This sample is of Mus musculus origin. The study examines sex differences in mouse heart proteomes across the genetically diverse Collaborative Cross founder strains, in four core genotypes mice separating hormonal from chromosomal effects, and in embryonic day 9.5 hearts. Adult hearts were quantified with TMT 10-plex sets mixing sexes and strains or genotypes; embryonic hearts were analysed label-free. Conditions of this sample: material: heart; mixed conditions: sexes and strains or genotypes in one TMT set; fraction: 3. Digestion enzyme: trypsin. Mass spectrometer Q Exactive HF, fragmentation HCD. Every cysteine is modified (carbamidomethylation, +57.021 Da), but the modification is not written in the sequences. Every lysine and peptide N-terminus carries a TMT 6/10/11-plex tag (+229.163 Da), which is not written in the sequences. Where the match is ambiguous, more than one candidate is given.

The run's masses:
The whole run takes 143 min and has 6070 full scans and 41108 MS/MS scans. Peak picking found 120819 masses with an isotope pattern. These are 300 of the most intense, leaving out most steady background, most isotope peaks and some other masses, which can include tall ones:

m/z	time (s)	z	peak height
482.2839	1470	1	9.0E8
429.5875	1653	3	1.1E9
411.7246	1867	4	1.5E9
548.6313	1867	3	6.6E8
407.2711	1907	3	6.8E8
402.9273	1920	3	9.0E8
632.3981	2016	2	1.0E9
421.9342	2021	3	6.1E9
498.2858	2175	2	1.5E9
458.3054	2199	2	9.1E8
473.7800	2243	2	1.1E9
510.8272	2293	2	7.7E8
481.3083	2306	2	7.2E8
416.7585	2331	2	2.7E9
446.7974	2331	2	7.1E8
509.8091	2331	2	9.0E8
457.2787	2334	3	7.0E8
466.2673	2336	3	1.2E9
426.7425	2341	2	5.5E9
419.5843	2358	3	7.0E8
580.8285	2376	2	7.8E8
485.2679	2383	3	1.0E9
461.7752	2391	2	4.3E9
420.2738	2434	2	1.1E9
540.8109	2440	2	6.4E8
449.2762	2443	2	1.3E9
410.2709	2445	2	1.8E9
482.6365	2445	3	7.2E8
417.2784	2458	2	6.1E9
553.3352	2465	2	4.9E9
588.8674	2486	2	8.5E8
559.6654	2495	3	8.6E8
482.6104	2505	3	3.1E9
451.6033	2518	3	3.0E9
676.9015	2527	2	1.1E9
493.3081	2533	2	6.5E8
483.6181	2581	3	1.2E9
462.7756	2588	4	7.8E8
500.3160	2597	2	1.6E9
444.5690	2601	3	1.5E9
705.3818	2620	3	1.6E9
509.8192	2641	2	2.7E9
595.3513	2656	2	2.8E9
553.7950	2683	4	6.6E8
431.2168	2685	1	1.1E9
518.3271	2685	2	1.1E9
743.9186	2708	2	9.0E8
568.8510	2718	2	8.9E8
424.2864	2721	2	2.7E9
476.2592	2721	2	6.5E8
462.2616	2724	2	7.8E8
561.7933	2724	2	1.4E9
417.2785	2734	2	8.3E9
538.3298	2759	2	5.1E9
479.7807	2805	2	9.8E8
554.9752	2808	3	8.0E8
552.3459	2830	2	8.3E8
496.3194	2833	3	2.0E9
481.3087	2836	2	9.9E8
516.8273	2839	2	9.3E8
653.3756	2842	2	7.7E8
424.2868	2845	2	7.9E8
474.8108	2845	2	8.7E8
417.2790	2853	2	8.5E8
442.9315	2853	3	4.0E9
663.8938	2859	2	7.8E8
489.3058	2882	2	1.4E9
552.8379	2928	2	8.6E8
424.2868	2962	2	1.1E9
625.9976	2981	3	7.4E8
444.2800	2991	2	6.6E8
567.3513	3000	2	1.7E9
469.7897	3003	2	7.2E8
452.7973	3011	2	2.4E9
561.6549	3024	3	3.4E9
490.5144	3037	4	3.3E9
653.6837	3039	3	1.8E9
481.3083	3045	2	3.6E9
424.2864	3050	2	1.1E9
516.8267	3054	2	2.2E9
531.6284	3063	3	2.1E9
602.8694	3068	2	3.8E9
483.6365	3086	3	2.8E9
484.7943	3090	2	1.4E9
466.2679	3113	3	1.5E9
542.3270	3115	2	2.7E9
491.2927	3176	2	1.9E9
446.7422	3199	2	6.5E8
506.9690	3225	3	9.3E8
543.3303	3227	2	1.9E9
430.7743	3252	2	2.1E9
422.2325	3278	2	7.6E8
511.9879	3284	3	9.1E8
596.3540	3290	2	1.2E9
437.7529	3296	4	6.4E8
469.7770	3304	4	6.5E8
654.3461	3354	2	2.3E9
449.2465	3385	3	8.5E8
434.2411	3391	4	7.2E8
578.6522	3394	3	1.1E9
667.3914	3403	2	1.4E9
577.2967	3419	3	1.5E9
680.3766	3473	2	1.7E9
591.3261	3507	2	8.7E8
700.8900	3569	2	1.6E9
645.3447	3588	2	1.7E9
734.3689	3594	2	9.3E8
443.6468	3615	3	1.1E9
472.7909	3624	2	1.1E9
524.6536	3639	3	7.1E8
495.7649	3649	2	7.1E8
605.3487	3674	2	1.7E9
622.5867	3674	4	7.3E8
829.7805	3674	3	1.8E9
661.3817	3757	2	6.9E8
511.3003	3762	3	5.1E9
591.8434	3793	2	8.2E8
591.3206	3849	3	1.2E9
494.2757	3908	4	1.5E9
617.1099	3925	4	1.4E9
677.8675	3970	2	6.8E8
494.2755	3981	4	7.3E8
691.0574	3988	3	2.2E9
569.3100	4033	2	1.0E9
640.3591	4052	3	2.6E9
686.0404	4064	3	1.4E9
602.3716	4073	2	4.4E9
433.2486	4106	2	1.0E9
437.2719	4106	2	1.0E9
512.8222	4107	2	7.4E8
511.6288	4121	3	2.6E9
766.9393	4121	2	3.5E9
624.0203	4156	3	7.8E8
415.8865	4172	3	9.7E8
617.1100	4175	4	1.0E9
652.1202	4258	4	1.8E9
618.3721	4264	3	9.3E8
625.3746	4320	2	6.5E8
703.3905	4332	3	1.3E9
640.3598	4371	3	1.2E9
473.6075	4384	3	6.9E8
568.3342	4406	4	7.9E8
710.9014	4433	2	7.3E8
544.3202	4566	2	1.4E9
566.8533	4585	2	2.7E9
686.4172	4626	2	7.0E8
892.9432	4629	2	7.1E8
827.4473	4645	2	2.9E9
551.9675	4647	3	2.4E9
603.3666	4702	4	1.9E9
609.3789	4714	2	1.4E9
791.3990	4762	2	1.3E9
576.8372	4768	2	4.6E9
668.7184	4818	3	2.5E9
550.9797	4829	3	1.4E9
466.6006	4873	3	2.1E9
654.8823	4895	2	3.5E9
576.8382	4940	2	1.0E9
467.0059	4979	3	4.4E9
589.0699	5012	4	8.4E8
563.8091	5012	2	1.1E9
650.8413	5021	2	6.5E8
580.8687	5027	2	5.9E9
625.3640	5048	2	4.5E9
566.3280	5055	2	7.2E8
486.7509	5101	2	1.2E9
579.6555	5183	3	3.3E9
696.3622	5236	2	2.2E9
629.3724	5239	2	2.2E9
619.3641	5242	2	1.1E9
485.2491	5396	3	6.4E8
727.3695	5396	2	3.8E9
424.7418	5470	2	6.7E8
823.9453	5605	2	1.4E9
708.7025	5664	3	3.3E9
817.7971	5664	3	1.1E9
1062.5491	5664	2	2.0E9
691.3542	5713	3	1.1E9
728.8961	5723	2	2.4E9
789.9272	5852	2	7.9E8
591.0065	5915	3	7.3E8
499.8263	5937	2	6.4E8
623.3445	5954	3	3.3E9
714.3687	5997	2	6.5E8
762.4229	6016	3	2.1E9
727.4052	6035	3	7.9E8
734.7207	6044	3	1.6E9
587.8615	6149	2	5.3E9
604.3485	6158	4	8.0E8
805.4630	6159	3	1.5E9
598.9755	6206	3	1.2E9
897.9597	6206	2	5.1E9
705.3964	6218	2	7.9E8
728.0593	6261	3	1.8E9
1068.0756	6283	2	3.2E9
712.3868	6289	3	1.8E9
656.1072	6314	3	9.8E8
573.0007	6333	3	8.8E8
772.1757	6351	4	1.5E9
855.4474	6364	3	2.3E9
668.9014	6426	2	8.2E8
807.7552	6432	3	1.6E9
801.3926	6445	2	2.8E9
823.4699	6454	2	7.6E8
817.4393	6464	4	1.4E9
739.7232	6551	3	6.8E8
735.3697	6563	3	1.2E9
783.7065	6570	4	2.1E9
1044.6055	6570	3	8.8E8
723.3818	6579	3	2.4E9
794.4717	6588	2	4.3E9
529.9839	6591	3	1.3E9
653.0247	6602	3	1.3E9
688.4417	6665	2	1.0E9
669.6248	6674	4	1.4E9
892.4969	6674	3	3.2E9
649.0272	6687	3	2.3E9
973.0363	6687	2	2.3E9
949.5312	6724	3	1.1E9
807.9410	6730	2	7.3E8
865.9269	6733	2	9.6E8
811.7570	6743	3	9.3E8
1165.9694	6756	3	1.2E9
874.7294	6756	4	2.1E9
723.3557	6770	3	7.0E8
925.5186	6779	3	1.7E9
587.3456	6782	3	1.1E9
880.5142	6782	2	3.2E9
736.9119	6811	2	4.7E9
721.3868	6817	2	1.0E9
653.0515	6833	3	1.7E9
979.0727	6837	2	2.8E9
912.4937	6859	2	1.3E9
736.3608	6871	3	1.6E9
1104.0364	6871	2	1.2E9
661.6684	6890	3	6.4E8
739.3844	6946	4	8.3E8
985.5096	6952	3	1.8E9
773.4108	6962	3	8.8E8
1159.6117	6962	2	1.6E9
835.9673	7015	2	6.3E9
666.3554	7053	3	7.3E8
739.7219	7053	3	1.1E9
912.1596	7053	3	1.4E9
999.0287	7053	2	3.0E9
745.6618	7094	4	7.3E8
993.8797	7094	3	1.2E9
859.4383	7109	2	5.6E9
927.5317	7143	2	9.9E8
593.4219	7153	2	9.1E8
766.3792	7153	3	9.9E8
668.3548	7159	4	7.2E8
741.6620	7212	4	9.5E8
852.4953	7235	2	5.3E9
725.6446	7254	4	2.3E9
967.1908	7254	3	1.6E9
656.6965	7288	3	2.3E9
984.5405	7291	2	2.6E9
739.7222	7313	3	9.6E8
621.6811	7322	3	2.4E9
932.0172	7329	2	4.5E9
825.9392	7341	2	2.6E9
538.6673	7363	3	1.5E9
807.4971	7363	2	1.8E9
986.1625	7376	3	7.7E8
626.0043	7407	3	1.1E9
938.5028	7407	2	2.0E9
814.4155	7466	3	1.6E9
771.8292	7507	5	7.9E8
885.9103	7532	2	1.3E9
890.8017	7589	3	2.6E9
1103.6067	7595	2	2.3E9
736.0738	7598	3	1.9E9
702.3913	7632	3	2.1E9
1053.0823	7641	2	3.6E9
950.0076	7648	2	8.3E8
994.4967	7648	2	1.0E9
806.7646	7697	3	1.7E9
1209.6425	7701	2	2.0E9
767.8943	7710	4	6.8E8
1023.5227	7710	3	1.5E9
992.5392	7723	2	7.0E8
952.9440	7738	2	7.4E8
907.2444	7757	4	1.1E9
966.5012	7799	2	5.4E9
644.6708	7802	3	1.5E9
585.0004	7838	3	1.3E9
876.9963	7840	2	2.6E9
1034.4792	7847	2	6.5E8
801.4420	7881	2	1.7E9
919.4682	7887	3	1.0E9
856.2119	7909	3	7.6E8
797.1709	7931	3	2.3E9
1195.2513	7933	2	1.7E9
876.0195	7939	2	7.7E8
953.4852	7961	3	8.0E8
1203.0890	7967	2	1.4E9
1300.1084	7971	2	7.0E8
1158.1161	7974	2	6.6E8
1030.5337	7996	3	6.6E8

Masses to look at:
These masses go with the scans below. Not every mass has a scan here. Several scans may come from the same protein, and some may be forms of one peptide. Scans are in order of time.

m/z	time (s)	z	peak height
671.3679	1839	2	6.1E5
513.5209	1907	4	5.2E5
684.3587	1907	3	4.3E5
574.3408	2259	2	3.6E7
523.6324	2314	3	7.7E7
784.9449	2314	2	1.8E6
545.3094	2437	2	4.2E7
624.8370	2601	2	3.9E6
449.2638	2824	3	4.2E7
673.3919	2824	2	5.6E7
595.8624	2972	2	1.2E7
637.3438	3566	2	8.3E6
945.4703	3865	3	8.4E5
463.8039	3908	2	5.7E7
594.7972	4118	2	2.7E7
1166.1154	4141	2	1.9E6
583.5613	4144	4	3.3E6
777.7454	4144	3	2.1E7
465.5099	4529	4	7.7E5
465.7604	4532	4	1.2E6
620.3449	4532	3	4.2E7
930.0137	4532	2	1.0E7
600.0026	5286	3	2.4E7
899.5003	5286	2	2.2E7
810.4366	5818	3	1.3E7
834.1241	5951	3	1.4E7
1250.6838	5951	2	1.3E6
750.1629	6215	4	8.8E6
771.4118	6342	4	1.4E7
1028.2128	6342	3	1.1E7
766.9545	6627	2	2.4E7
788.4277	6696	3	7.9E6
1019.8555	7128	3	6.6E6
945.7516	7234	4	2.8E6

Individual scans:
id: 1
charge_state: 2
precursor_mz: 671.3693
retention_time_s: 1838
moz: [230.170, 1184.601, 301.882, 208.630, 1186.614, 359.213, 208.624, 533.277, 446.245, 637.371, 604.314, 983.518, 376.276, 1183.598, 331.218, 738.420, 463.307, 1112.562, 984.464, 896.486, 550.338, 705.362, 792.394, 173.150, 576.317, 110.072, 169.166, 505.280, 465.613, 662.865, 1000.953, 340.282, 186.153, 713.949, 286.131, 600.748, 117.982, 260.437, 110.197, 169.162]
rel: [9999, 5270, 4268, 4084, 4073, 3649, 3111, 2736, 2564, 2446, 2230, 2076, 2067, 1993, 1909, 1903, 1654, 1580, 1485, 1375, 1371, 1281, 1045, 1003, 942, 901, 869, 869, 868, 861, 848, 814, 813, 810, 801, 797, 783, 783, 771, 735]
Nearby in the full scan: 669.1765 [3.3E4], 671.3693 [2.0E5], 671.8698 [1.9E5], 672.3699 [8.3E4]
Call: ESSATSSSK
Conf.: almost certain
Assigned peaks:
y_1 376.28
y_2 463.31
y_3 550.34
y_4 637.37
y_5 738.42
y_7 896.49
y_8 983.52
b_1 359.21
b_2 446.25
b_3 533.28
b_4 604.31
b_5 705.36
b_6 792.39
a_1 331.22
a_3 505.28
a_4 576.32
intact tag 230.17

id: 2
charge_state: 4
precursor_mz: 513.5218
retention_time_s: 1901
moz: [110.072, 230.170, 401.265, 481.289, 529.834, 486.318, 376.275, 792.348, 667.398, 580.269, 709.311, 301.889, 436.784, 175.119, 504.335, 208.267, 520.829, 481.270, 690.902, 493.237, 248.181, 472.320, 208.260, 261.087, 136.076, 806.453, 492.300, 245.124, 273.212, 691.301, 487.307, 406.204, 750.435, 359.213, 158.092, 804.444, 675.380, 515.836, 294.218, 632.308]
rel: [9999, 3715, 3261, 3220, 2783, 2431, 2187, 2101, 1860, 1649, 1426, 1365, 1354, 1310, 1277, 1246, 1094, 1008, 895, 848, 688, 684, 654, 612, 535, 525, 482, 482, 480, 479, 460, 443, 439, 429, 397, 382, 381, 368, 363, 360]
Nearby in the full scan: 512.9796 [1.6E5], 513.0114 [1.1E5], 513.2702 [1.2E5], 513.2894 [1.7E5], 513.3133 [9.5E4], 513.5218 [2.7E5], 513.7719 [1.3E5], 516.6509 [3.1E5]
Call: KVDAVSHM[Oxidation]ESSGSSR
Conf.: almost certain
Assigned peaks:
y_1 175.12
y_4 406.20
y_5 493.24
y_6 580.27
y_7 709.31
b_1^2+ 294.22
b_3^2+ 401.27
b_4^2+ 436.78
b_5^2+ 486.32
b_6^2+ 529.83
y_1-NH3 158.09
y_2-NH3 245.12
y_7-H2O 691.30
y_8-CH4SO 792.35
b_6-H2O^2+ 520.83
immonium H 110.07
intact tag 230.17

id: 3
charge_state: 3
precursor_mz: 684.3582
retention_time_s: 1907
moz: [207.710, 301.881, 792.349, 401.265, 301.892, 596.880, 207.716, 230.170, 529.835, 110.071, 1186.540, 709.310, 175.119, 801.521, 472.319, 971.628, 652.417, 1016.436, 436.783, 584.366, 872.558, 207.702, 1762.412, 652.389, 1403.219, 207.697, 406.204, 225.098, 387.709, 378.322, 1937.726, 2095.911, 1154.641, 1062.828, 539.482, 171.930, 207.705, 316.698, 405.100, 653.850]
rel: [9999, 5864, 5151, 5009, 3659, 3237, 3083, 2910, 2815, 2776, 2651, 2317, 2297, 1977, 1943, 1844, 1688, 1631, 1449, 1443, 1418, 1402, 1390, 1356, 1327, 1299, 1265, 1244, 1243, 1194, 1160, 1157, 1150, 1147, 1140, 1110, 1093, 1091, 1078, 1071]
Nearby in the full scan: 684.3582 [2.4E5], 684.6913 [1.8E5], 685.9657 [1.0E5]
The same neutral mass as scan 2, at another charge and at about the same time. The peaks in common include that scan's b_3^2+, b_4^2+, b_6^2+, y_1, y_4 and y_7.
Call: KVDAVSHM[Oxidation]ESSGSSR
Conf.: almost certain
Assigned peaks:
y_1 175.12
y_4 406.20
y_7 709.31
b_3 801.52
b_3^2+ 401.27
b_4 872.56
b_4^2+ 436.78
b_5 971.63
b_6^2+ 529.84
y_8-CH4SO 792.35
y_10-CH4SO 1016.44
y_12-CH4SO 1186.54
immonium H 110.07
intact tag 230.17

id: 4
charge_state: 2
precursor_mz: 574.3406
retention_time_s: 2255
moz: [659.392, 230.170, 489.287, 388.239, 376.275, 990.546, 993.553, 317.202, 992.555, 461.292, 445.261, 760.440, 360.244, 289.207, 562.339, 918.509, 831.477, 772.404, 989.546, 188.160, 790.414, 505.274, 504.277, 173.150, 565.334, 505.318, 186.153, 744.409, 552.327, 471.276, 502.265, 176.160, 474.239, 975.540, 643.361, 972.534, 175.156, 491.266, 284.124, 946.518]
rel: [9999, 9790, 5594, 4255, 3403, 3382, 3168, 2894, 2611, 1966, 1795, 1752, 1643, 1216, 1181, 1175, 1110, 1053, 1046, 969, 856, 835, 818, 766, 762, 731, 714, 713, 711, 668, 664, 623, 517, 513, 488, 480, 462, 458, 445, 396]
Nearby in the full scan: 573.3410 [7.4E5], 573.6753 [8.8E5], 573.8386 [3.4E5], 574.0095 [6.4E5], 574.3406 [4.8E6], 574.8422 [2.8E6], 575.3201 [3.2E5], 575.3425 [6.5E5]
Call: SATPGEK
Conf.: almost certain
Assigned peaks:
y_1 376.28
y_2 505.32
y_3 562.34
y_4 659.39
y_5 760.44
y_6 831.48
b_1 317.20
b_2 388.24
b_3 489.29
b_5 643.36
b_6 772.40
b_3-H2O 471.28
a_1 289.21
a_2 360.24
a_3 461.29
a_6 744.41
parent-H2O^2+ 565.33
internal PGE 284.12
intact tag 230.17

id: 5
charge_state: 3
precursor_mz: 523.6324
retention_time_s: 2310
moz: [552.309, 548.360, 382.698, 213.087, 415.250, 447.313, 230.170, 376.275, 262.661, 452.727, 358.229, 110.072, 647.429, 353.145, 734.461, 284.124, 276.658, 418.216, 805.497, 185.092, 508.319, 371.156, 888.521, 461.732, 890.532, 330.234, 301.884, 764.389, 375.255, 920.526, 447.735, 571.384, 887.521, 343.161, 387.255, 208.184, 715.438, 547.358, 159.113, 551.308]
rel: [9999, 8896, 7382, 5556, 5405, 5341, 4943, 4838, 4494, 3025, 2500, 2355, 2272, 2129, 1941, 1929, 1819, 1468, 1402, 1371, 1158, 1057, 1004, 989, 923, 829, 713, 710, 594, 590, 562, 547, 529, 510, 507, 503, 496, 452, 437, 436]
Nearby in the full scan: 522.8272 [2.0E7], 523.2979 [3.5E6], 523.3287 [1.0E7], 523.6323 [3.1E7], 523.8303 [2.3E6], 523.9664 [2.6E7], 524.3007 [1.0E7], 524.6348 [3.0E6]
Call: QGHPDASVTAK
Conf.: almost certain
Assigned peaks:
y_1 376.28
y_2 447.31
y_3 548.36
y_4 647.43
y_5 734.46
y_6 805.50
y_7 920.53
b_1 358.23
b_2 415.25
b_3 552.31
b_3^2+ 276.66
b_5 764.39
b_5^2+ 382.70
b_6^2+ 418.22
b_7^2+ 461.73
b_7-H2O^2+ 452.73
a_1 330.23
a_2 387.26
internal PD-CO 185.09
internal PD 213.09
internal PDA 284.12
internal PDAS 371.16
immonium H 110.07
intact tag 230.17

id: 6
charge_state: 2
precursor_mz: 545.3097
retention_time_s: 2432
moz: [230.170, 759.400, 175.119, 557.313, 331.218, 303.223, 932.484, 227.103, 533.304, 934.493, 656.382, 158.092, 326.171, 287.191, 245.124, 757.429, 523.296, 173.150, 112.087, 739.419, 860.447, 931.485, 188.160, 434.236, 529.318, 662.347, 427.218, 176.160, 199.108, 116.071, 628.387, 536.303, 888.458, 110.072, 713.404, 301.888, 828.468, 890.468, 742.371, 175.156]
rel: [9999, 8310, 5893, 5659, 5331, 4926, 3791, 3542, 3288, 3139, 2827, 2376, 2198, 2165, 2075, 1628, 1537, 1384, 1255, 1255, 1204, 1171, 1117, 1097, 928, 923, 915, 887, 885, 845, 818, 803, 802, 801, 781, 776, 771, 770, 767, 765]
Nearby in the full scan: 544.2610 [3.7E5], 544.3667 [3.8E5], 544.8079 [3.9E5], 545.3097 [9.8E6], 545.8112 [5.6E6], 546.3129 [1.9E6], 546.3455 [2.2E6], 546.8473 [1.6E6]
Call: TPEVTASR
Conf.: almost certain
Assigned peaks:
y_1 175.12
y_4 434.24
y_5 533.30
y_6 662.35
y_7 759.40
b_1 331.22
b_3 557.31
b_4 656.38
b_5 757.43
b_6 828.47
y_1-NH3 158.09
y_2-NH3 245.12
y_7-NH3 742.37
b_5-H2O 739.42
a_1 303.22
a_3 529.32
a_4 628.39
parent-H2O^2+ 536.30
internal PE-CO 199.11
internal PE 227.10
internal PEV 326.17
internal PEVT 427.22
immonium R-NH3 112.09
intact tag 230.17

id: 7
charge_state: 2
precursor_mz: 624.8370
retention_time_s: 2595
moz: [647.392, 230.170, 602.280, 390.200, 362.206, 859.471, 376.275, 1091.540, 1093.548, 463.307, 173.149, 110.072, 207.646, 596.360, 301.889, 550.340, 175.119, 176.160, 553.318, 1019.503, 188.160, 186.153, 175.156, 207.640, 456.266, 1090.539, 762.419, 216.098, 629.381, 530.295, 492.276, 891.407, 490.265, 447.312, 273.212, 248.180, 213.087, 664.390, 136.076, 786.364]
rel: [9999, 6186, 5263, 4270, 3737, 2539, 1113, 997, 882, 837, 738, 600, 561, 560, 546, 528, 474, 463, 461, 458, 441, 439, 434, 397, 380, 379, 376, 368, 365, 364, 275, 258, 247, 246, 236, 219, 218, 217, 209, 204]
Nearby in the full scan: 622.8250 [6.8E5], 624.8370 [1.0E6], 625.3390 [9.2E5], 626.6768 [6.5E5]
Call: CPDPSSK
Conf.: almost certain
Assigned peaks:
y_1 376.28
y_2 463.31
y_3 550.34
y_4 647.39
y_5 762.42
y_6 859.47
b_1 390.20
b_3 602.28
b_5 786.36
y_4-H2O 629.38
a_1 362.21
internal PD 213.09
intact tag 230.17

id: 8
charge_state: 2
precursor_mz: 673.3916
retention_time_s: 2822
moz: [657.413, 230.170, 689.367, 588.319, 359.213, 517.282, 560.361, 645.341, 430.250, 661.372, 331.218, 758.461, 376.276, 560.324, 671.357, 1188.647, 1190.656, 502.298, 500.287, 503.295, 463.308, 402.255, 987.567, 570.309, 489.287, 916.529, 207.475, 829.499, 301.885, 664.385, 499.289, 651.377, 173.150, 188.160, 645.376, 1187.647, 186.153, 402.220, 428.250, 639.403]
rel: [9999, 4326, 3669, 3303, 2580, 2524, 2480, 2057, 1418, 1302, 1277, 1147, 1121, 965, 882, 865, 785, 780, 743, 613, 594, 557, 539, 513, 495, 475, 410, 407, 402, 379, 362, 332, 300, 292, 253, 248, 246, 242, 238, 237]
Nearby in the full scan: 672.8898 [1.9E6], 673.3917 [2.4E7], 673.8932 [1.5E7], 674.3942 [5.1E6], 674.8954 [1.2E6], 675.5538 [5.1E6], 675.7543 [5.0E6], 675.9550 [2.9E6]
Call: EASATPPSK
Conf.: almost certain
Assigned peaks:
y_1 376.28
y_2 463.31
y_3 560.36
y_4 657.41
y_5 758.46
y_6 829.50
y_7 916.53
y_8 987.57
b_1 359.21
b_2 430.25
b_3 517.28
b_4 588.32
b_5 689.37
y_4-H2O 639.40
b_4-H2O 570.31
b_5-H2O 671.36
a_1 331.22
a_2 402.26
a_3 489.29
a_4 560.32
a_5 661.37
parent-H2O^2+ 664.39
intact tag 230.17

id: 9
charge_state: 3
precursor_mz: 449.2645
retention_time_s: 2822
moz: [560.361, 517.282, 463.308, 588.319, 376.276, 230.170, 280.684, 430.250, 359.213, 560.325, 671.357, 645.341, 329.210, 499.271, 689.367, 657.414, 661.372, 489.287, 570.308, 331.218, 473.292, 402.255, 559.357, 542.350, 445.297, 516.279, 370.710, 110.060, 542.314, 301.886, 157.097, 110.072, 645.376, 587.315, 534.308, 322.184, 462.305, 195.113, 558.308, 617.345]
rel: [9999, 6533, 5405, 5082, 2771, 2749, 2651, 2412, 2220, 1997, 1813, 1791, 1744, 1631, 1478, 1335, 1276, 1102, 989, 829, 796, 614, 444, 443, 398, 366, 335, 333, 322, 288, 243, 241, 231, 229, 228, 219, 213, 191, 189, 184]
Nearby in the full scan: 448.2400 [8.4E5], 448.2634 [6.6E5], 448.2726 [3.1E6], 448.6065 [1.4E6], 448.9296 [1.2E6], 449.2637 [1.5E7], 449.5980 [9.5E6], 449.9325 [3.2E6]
Same neutral mass as scan 8, at another charge and at about the same time. Recurring here: that scan's b_2, b_3, b_4, b_5, y_1, y_2, y_3 and y_4.
Call: EASATPPSK
Conf.: almost certain
Assigned peaks:
y_1 376.28
y_2 463.31
y_3 560.36
y_3^2+ 280.68
y_4 657.41
y_4^2+ 329.21
b_1 359.21
b_2 430.25
b_3 517.28
b_4 588.32
b_5 689.37
y_2-H2O 445.30
y_3-H2O 542.35
b_3-H2O 499.27
b_4-H2O 570.31
b_5-H2O 671.36
a_1 331.22
a_2 402.26
a_3 489.29
a_4 560.33
a_5 661.37
internal PP 195.11
intact tag 230.17

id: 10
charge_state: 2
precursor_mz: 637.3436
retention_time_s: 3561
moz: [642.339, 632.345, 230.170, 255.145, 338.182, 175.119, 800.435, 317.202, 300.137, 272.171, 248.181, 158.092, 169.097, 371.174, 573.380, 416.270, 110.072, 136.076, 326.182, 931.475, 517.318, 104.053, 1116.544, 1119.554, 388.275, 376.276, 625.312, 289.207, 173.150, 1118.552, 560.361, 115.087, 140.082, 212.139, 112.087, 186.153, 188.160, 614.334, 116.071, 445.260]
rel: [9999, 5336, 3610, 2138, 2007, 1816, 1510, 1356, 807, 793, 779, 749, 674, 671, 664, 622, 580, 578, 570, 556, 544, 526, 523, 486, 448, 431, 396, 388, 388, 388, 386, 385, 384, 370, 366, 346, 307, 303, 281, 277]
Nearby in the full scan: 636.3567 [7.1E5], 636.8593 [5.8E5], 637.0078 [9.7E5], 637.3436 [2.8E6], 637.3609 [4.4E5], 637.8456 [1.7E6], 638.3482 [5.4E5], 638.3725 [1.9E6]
Call: SVTDPAMAPR
Conf.: almost certain
Assigned peaks:
y_1 175.12
y_2 272.17
y_6 642.34
b_1 317.20
b_2 416.27
b_3 517.32
b_4 632.35
b_6 800.44
b_7 931.48
y_1-NH3 158.09
y_2-NH3 255.15
y_3-NH3 326.18
y_6-NH3 625.31
b_4-H2O 614.33
a_1 289.21
a_2 388.28
internal PA 169.10
internal PAM 300.14
internal PAMA 371.17
immonium M 104.05
immonium R-NH3 112.09
intact tag 230.17

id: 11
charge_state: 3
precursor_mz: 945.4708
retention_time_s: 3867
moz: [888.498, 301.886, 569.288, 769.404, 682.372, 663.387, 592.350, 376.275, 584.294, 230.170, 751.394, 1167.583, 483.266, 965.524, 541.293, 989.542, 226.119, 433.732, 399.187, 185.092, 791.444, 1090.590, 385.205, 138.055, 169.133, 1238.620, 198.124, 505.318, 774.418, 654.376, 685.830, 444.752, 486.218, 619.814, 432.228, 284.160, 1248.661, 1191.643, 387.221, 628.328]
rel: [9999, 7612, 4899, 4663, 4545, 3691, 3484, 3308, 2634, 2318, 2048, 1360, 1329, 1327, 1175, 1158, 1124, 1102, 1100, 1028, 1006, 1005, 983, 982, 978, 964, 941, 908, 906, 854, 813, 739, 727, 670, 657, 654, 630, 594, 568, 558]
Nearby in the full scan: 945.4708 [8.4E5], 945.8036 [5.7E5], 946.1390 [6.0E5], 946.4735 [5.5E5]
Call: DSHISPVSDACSTGTTTPQASEK
Conf.: almost certain
Assigned peaks:
y_1 376.28
y_2 505.32
y_3 592.35
y_4 663.39
y_5 791.44
y_6 888.50
y_6^2+ 444.75
y_7 989.54
y_8 1090.59
y_9 1191.64
y_10 1248.66
b_2 432.23
b_3 569.29
b_4 682.37
b_5 769.40
b_5^2+ 385.21
b_6^2+ 433.73
b_7 965.52
b_7^2+ 483.27
b_9 1167.58
b_9^2+ 584.29
b_10 1238.62
b_10^2+ 619.81
y_5-NH3 774.42
y_5-H2O^2+ 387.22
b_5-H2O 751.39
a_3 541.29
a_4 654.38
internal SP 185.09
internal PQ-CO 198.12
internal PQ 226.12
internal SPV 284.16
internal PVSD 399.19
intact tag 230.17

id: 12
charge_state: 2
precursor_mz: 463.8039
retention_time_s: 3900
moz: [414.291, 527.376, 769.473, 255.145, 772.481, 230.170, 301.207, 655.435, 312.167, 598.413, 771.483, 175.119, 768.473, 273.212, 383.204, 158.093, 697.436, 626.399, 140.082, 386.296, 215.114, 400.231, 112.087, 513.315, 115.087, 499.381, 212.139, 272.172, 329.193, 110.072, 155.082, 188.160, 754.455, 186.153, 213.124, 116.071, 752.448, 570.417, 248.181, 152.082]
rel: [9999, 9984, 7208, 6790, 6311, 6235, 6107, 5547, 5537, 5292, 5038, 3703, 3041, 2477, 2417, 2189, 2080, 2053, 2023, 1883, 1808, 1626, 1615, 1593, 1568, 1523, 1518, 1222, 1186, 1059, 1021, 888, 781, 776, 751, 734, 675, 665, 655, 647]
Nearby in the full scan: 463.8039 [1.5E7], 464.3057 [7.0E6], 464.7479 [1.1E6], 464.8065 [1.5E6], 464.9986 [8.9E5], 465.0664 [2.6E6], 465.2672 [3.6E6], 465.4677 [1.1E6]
Call: ALLAGPR
Conf.: almost certain
Assigned peaks:
y_1 175.12
y_2 272.17
y_3 329.19
y_4 400.23
y_5 513.32
y_6 626.40
b_1 301.21
b_2 414.29
b_3 527.38
b_4 598.41
b_5 655.44
y_1-NH3 158.09
y_2-NH3 255.15
y_3-NH3 312.17
y_4-NH3 383.20
a_1 273.21
a_2 386.30
a_3 499.38
a_4 570.42
internal GP 155.08
immonium R-NH3 112.09
intact tag 230.17

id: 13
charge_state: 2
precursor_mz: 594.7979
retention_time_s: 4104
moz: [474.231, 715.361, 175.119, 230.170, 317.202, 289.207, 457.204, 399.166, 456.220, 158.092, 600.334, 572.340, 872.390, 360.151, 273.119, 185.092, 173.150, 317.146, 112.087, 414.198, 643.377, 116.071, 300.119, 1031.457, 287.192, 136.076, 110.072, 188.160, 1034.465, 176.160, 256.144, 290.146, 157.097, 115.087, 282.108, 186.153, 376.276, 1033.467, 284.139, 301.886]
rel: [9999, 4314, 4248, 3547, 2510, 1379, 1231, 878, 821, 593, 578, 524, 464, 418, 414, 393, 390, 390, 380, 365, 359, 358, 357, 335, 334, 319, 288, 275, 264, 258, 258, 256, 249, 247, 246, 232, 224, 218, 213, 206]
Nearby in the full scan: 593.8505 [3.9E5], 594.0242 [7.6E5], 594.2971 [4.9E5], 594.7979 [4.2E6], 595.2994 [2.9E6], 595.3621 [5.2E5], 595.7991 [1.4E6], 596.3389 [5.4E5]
Call: SPWDPSDR
Conf.: almost certain
Assigned peaks:
y_1 175.12
y_2 290.15
y_4 474.23
y_7 872.39
b_1 317.20
b_3 600.33
b_4 715.36
y_1-NH3 158.09
y_2-NH3 273.12
y_3-NH3 360.15
y_4-H2O 456.22
y_4-NH3 457.20
a_1 289.21
a_3 572.34
internal PS-CO 157.10
internal PS 185.09
internal PW-CO 256.14
internal DPS-H2O 282.11
internal PW 284.14
internal DPS 300.12
internal PWD 399.17
immonium R-NH3 112.09
intact tag 230.17

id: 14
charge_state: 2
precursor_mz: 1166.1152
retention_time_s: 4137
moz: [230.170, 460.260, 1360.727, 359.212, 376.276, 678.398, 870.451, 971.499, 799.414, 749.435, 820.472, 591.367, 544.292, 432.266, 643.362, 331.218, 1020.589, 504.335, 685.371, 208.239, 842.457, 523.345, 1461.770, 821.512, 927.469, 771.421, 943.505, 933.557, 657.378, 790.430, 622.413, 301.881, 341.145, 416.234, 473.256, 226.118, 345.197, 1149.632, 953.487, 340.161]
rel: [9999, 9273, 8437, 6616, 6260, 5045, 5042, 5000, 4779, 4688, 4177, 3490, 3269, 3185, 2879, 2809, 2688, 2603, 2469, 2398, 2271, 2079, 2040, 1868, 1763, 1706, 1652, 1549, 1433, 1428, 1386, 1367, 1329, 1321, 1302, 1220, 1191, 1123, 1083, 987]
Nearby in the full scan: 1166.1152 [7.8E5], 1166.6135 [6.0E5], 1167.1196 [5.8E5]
Call: ETPQNATPNESLAASSQK
Conf.: almost certain
Assigned peaks:
y_1 376.28
y_2 504.34
y_3 591.37
y_4 678.40
y_5 749.44
y_6 820.47
y_7 933.56
y_8 1020.59
y_9 1149.63
y_11 1360.73
y_12 1461.77
b_1 359.21
b_2 460.26
b_4 685.37
b_5 799.41
b_6 870.45
b_7 971.50
b_7-H2O 953.49
a_1 331.22
a_2 432.27
a_4 657.38
a_5 771.42
a_6 842.46
a_7 943.51
internal PQ 226.12
internal PQN 340.16
internal PNE 341.15
intact tag 230.17

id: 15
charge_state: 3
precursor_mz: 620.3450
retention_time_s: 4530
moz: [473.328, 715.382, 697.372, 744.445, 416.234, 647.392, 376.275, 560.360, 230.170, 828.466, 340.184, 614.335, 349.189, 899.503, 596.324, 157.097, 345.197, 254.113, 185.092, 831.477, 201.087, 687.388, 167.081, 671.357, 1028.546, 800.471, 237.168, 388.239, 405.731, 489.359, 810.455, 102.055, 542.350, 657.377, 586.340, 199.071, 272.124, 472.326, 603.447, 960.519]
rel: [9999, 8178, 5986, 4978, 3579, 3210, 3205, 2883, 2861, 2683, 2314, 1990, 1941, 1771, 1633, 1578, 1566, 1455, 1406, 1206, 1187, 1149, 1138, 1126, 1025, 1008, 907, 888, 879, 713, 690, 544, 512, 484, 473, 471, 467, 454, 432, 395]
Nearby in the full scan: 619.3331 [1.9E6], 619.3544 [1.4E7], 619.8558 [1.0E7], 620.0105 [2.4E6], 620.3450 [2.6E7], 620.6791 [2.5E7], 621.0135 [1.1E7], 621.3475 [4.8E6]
Call: DAPTTLAESPSSPK
Conf.: almost certain
Assigned peaks:
y_1 376.28
y_2 473.33
y_2^2+ 237.17
y_3 560.36
y_4 647.39
y_5 744.45
y_6 831.48
y_7 960.52
b_1 345.20
b_2 416.23
b_4 614.34
b_5 715.38
b_6 828.47
b_7 899.50
b_8 1028.55
y_3-H2O 542.35
b_4-H2O 596.32
b_5-H2O 697.37
b_6-H2O 810.46
a_2 388.24
a_4 586.34
a_5 687.39
a_6 800.47
internal SP-CO 157.10
internal SP-H2O 167.08
internal SP 185.09
internal AE 201.09
internal SPS-H2O 254.11
internal SPS 272.12
immonium E 102.06
intact tag 230.17

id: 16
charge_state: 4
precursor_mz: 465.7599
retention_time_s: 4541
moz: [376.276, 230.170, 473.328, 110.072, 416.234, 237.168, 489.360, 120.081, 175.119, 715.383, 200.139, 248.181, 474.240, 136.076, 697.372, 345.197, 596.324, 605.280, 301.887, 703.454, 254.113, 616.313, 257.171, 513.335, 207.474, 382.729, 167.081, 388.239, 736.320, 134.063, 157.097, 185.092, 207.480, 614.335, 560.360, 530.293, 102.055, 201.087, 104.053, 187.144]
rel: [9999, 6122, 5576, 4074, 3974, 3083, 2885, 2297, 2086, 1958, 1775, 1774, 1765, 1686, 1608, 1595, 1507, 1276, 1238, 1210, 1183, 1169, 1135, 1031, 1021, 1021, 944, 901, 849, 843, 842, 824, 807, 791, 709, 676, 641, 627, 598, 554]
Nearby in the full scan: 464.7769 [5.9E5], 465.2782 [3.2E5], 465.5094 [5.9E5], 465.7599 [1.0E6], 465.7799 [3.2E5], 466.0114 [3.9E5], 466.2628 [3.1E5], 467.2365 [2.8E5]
Call: DAPTTLAESPSSPK with an M+1 precursor
Conf.: almost certain
Assigned peaks:
y_1 376.28
y_2 473.33
y_2^2+ 237.17
y_3 560.36
b_1 345.20
b_2 416.23
b_4 614.34
b_5 715.38
b_4-H2O 596.32
b_5-H2O 697.37
a_2 388.24
internal SP-CO 157.10
internal SP-H2O 167.08
internal SP 185.09
internal AE 201.09
immonium E 102.06
intact tag 230.17

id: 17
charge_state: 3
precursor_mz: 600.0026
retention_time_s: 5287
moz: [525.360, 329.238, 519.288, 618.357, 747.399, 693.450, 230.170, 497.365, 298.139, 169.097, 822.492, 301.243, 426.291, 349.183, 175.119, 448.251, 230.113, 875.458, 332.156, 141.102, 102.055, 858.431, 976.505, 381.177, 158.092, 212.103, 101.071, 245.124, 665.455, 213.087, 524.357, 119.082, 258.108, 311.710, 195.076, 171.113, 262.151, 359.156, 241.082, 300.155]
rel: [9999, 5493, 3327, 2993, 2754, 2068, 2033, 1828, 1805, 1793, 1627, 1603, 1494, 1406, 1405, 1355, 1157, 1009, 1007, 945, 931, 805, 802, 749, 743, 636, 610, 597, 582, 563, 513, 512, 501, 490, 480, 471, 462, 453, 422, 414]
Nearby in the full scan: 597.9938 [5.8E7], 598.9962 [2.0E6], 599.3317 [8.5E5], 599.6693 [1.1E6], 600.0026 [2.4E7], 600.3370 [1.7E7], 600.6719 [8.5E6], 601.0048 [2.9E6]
Call: VPVPAETQEVAVSSR
Conf.: almost certain
Assigned peaks:
y_1 175.12
y_2 262.15
y_3 349.18
y_4 448.25
y_5 519.29
y_6 618.36
y_7 747.40
y_8 875.46
y_9 976.51
b_1 329.24
b_2 426.29
b_3 525.36
b_5 693.45
b_6 822.49
y_1-NH3 158.09
y_2-NH3 245.12
y_3-NH3 332.16
y_8-NH3 858.43
a_1 301.24
a_3 497.37
a_5 665.46
internal PA-CO 141.10
internal PA 169.10
internal VA 171.11
internal TQ-H2O 212.10
internal TQ 230.11
internal QE 258.11
internal PAE 298.14
internal EVA 300.16
internal ETQ 359.16
immonium Q 101.07
immonium E 102.06
intact tag 230.17

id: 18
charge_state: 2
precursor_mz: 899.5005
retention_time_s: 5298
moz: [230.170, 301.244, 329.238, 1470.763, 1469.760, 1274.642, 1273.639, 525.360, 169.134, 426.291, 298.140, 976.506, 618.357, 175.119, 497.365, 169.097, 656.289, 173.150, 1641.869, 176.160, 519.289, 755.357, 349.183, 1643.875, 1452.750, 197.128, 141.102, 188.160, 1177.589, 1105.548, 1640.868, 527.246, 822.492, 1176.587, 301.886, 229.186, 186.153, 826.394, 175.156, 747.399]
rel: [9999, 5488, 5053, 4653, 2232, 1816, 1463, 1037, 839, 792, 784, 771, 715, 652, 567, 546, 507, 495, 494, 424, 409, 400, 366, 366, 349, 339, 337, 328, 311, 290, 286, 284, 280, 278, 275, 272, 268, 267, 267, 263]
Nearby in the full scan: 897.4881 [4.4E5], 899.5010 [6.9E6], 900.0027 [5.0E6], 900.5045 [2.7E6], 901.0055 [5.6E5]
Same neutral mass as scan 17, at another charge and at about the same time. Recurring here: scan 17's b_3, b_6, y_1, y_3, y_5, y_6, y_7 and y_9.
Call: VPVPAETQEVAVSSR
Conf.: almost certain
Assigned peaks:
y_1 175.12
y_3 349.18
y_5 519.29
y_6 618.36
y_7 747.40
y_9 976.51
y_10 1105.55
y_11 1176.59
y_12 1273.64
y_14 1469.76
b_1 329.24
b_2 426.29
b_3 525.36
b_6 822.49
a_1 301.24
a_3 497.37
internal PA-CO 141.10
internal PA 169.10
internal PV-CO 169.13
internal PV 197.13
internal PAE 298.14
internal PAETQ 527.25
internal PAETQE 656.29
intact tag 230.17
y_11 13C 1177.59
y_12 13C 1274.64

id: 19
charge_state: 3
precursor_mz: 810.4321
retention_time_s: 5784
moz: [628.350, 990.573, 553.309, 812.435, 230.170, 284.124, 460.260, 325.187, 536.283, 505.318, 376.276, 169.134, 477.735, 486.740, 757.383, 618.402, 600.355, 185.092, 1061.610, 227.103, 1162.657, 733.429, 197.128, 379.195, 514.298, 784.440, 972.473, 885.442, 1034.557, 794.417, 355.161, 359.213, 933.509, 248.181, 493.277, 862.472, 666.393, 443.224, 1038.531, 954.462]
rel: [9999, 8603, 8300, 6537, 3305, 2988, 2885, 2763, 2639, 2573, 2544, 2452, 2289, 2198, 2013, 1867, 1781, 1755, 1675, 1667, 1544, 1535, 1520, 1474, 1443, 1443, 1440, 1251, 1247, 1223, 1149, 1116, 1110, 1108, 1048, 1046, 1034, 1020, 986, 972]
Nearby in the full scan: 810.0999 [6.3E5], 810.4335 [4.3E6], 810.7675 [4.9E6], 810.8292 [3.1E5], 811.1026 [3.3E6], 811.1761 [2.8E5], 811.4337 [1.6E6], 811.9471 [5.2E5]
Call: ETPAPSPEGATTAPVQIPPSPR
Conf.: highly likely
Assigned peaks:
y_5 553.31
y_6 666.39
y_9 990.57
y_10 1061.61
y_11 1162.66
b_1 359.21
b_2 460.26
b_4 628.35
b_6 812.44
b_8 1038.53
y_5-NH3 536.28
y_6-NH3^2+ 325.19
b_6-H2O 794.42
a_4 600.36
a_6 784.44
internal PV-CO 169.13
internal PS 185.09
internal PV 197.13
internal PE 227.10
internal PEG 284.12
internal PEGA 355.16
internal PPSP 379.20
intact tag 230.17

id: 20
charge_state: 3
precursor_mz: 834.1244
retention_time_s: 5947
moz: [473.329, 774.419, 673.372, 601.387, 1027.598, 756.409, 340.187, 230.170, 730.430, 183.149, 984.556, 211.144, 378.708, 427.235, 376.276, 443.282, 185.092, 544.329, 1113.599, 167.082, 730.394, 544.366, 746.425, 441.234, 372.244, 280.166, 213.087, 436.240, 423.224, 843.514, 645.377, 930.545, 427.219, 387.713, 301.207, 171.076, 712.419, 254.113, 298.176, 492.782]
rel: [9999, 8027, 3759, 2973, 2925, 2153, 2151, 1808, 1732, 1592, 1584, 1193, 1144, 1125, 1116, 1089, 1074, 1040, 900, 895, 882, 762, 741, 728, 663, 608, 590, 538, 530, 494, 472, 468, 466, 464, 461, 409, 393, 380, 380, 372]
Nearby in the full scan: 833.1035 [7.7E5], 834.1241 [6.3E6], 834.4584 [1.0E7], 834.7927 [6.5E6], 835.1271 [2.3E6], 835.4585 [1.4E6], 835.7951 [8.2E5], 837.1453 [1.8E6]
Call: AAATETPIETSTAPSLEGAPK
Conf.: almost certain
Assigned peaks:
y_1 376.28
y_2 473.33
y_3 544.37
y_4 601.39
y_5 730.43
y_6 843.51
y_7 930.55
y_8 1027.60
b_1 301.21
b_2 372.24
b_3 443.28
b_4 544.33
b_5 673.37
b_6 774.42
b_8 984.56
b_9 1113.60
y_5-H2O 712.42
b_6-H2O 756.41
a_5 645.38
a_6 746.43
internal PS-H2O 167.08
internal PI-CO 183.15
internal PS 185.09
internal PI 211.14
internal PSL-H2O 280.17
internal PSL 298.18
internal PIE 340.19
internal PSLE 427.22
internal ETPI 441.23
intact tag 230.17

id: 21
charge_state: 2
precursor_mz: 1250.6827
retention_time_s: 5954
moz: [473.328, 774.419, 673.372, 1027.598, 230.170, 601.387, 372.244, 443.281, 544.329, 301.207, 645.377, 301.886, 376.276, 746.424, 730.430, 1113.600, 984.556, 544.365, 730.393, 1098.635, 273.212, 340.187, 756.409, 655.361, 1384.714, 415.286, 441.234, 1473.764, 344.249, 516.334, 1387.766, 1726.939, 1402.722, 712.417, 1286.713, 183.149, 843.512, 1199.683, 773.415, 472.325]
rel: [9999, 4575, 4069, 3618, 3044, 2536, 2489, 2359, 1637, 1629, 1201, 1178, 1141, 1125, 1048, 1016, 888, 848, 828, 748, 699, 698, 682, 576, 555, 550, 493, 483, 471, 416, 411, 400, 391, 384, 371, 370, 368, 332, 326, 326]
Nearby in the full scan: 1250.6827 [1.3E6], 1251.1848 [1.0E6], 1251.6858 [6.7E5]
Same neutral mass as scan 20, in a different charge state and at about the same time. Recurring here: that scan's b_9, y_1, y_2, y_3, y_4, y_5, y_6 and y_8.
Call: AAATETPIETSTAPSLEGAPK
Conf.: almost certain
Assigned peaks:
y_1 376.28
y_2 473.33
y_3 544.37
y_4 601.39
y_5 730.43
y_6 843.51
y_8 1027.60
y_9 1098.64
y_10 1199.68
y_11 1286.71
y_12 1387.77
y_15 1726.94
b_1 301.21
b_2 372.24
b_3 443.28
b_4 544.33
b_5 673.37
b_6 774.42
b_8 984.56
b_9 1113.60
b_12 1402.72
b_13 1473.76
y_5-H2O 712.42
b_5-H2O 655.36
b_6-H2O 756.41
b_12-H2O 1384.71
a_1 273.21
a_2 344.25
a_3 415.29
a_4 516.33
a_5 645.38
a_6 746.42
internal PIE 340.19
internal ETPI 441.23
intact tag 230.17

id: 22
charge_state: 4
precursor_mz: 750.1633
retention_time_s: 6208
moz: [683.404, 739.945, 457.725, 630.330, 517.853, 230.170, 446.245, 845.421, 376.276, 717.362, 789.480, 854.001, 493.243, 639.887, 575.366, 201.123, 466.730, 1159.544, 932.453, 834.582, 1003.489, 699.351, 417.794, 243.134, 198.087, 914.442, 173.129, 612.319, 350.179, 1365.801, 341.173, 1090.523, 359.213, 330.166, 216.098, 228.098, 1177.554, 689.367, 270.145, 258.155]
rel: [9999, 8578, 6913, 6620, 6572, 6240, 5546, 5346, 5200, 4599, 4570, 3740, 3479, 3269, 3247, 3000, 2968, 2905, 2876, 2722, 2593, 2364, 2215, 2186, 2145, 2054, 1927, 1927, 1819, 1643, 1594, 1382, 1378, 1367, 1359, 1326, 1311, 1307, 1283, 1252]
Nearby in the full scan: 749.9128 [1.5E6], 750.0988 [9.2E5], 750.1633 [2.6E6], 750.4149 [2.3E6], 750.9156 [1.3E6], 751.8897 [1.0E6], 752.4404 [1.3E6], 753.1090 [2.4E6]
Call: ESPSSQSASSLEVLSEDTVTKK with an M+1 precursor
Conf.: almost certain
Assigned peaks:
y_1 376.28
y_3 834.58
y_3^2+ 417.79
y_5^2+ 517.85
y_6^2+ 575.37
y_7^2+ 639.89
y_8 1365.80
y_8^2+ 683.40
y_9^2+ 739.95
y_10^2+ 789.48
y_11^2+ 854.00
b_1 359.21
b_2 446.25
b_4 630.33
b_5 717.36
b_6 845.42
b_7 932.45
b_8 1003.49
b_9 1090.52
b_10 1177.55
b_4-H2O 612.32
b_5-H2O 699.35
b_7-H2O 914.44
b_10-H2O 1159.54
a_5 689.37
internal SL-CO 173.13
internal SQ-H2O 198.09
internal SL 201.12
internal SQ 216.10
internal LE 243.13
internal SLE 330.17
intact tag 230.17

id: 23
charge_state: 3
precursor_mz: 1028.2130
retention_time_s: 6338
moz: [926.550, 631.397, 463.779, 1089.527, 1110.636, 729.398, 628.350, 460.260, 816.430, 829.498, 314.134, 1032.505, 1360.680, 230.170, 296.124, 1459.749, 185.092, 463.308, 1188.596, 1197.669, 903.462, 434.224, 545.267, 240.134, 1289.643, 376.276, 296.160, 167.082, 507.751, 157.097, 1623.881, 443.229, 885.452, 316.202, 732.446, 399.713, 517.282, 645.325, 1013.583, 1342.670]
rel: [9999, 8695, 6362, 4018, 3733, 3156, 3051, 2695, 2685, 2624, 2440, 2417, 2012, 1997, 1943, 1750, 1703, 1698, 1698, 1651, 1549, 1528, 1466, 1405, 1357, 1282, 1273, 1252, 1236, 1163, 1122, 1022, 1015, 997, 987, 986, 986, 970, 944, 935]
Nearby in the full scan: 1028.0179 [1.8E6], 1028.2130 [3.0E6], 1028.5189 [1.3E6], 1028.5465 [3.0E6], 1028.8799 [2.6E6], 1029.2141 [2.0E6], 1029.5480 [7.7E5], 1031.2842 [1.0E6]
Call: ETPATSSEGVTAVPSEISPSPPTPASK
Conf.: almost certain
Assigned peaks:
y_1 376.28
y_2 463.31
y_4 631.40
y_4^2+ 316.20
y_5 732.45
y_6 829.50
y_7 926.55
y_7^2+ 463.78
y_8 1013.58
y_9 1110.64
y_10 1197.67
y_14 1623.88
b_2 460.26
b_4 628.35
b_5 729.40
b_6 816.43
b_7 903.46
b_8 1032.51
b_9 1089.53
b_10 1188.60
b_11 1289.64
b_12 1360.68
b_13 1459.75
b_7-H2O 885.45
b_12-H2O 1342.67
internal GV 157.10
internal PS-H2O 167.08
internal PS 185.09
internal PSE-H2O 296.12
internal PPT 296.16
internal PSE 314.13
intact tag 230.17

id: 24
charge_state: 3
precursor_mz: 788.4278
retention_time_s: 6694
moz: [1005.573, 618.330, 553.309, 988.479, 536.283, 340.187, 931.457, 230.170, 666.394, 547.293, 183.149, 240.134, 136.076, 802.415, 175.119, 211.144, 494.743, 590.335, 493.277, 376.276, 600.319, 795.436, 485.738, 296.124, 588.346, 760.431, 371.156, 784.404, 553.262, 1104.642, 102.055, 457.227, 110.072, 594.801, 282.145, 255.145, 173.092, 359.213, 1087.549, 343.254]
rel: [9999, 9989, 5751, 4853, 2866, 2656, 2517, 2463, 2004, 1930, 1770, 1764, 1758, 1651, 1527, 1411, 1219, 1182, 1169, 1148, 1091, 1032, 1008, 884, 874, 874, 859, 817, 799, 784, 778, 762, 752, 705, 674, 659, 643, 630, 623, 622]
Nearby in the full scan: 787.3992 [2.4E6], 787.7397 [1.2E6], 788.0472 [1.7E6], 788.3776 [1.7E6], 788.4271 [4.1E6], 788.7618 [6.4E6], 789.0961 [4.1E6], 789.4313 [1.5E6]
Call: ETSAPSEGVTAVPLEIPPSPR
Conf.: almost certain
Assigned peaks:
y_1 175.12
y_5 553.31
y_6 666.39
y_7 795.44
y_9 1005.57
y_10 1104.64
y_11^2+ 588.35
b_1 359.21
b_3 547.29
b_4 618.33
b_6 802.42
b_7 931.46
b_8 988.48
b_9 1087.55
y_2-NH3 255.15
y_5-NH3 536.28
b_4-H2O 600.32
b_6-H2O 784.40
a_4 590.34
internal TA 173.09
internal PL-CO 183.15
internal PL 211.14
internal PPS 282.15
internal PLE 340.19
internal PSEG 371.16
immonium E 102.06
intact tag 230.17

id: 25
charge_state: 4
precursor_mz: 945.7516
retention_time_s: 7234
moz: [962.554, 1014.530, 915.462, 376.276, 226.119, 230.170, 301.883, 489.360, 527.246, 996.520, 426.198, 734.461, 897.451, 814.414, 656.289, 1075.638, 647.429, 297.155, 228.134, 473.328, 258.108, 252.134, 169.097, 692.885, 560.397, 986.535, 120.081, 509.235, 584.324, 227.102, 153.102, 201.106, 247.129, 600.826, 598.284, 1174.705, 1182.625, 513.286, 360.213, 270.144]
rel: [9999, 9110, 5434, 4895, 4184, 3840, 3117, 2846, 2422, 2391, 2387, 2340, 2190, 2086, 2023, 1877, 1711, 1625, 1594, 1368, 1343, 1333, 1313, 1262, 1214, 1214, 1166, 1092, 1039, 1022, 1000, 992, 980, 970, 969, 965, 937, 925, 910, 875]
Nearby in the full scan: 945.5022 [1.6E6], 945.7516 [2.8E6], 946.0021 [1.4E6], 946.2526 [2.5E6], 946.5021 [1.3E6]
Call: PGEATETVPATEQELPQPQAETAVLPMSSALK with an M+1 precursor
Conf.: more likely than not
Assigned peaks:
y_1 376.28
y_2 489.36
y_3 560.40
y_4 647.43
y_5 734.46
y_7 962.55
y_8 1075.64
y_9 1174.71
b_3 513.29
b_4 584.32
b_6 814.41
b_7 915.46
b_8 1014.53
b_10 1182.63
b_7-H2O 897.45
b_8-H2O 996.52
a_8 986.54
internal PA 169.10
internal PQ 226.12
internal PAT-H2O 252.13
internal EQ 258.11
internal PAT 270.14
internal PQA 297.16
internal PQAE 426.20
internal PATEQ 527.25
internal PQAETA 598.28
internal PATEQE 656.29
intact tag 230.17

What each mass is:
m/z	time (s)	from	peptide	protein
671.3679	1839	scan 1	ESSATSSSK	Naca
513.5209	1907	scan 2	KVDAVSHM[Oxidation]ESSGSSR	Naca
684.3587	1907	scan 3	KVDAVSHM[Oxidation]ESSGSSR	Naca
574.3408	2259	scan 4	SATPGEK	Naca
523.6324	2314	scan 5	QGHPDASVTAK	Naca
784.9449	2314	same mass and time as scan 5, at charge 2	QGHPDASVTAK	Naca
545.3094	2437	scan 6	TPEVTASR	Naca
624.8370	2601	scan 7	CPDPSSK	Naca
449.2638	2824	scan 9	EASATPPSK	Naca
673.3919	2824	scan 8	EASATPPSK	Naca
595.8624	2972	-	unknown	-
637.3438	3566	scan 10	SVTDPAMAPR	Naca
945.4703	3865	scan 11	DSHISPVSDACSTGTTTPQASEK	Naca
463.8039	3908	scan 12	ALLAGPR	Nppa
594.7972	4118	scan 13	SPWDPSDR	Nppa
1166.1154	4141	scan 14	ETPQNATPNESLAASSQK	Naca
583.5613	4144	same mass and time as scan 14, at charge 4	ETPQNATPNESLAASSQK	Naca
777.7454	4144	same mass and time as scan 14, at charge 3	ETPQNATPNESLAASSQK	Naca
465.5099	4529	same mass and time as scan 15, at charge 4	DAPTTLAESPSSPK	Naca
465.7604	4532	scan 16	DAPTTLAESPSSPK with an M+1 precursor	Naca
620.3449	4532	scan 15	DAPTTLAESPSSPK	Naca
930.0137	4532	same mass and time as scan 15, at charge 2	DAPTTLAESPSSPK	Naca
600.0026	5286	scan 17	VPVPAETQEVAVSSR	Naca
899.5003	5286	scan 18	VPVPAETQEVAVSSR	Naca
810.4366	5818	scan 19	ETPAPSPEGATTAPVQIPPSPR	Naca
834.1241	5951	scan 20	AAATETPIETSTAPSLEGAPK	Naca
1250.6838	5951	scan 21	AAATETPIETSTAPSLEGAPK	Naca
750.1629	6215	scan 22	ESPSSQSASSLEVLSEDTVTKK with an M+1 precursor	Naca
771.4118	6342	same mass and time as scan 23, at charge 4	ETPATSSEGVTAVPSEISPSPPTPASK	Naca
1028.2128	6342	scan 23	ETPATSSEGVTAVPSEISPSPPTPASK	Naca
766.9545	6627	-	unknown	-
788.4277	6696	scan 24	ETSAPSEGVTAVPLEIPPSPR	Naca
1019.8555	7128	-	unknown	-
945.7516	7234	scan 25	PGEATETVPATEQELPQPQAETAVLPMSSALK with an M+1 precursor (uncertain)	Naca, if the peptide is right

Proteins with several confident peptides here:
- Scans 1, 2, 3, 4, 5, 6, 7, 8, 9, 10, 11, 14, 15, 16, 17, 18, 19, 20, 21, 22, 23 and 24: 17 peptides of Nascent polypeptide-associated complex subunit alpha, muscle-specific form (Naca, P70670). These scans cover residues 518-539, 588-597, 665-690, 794-801, 1023-1031, 1064-1070, 1105-1122, 1238-1264, 1315-1323, 1333-1353, 1363-1384, 1481-1494, 1529-1543, 1681-1701, 1753-1775 and 1820-1826 of its 2187 residues. Scan 25 may belong here too.
- Scans 12 and 13: 2 peptides of Natriuretic peptides A (Nppa, P05125). These scans cover residues 99-106 and 116-122 of its 152 residues.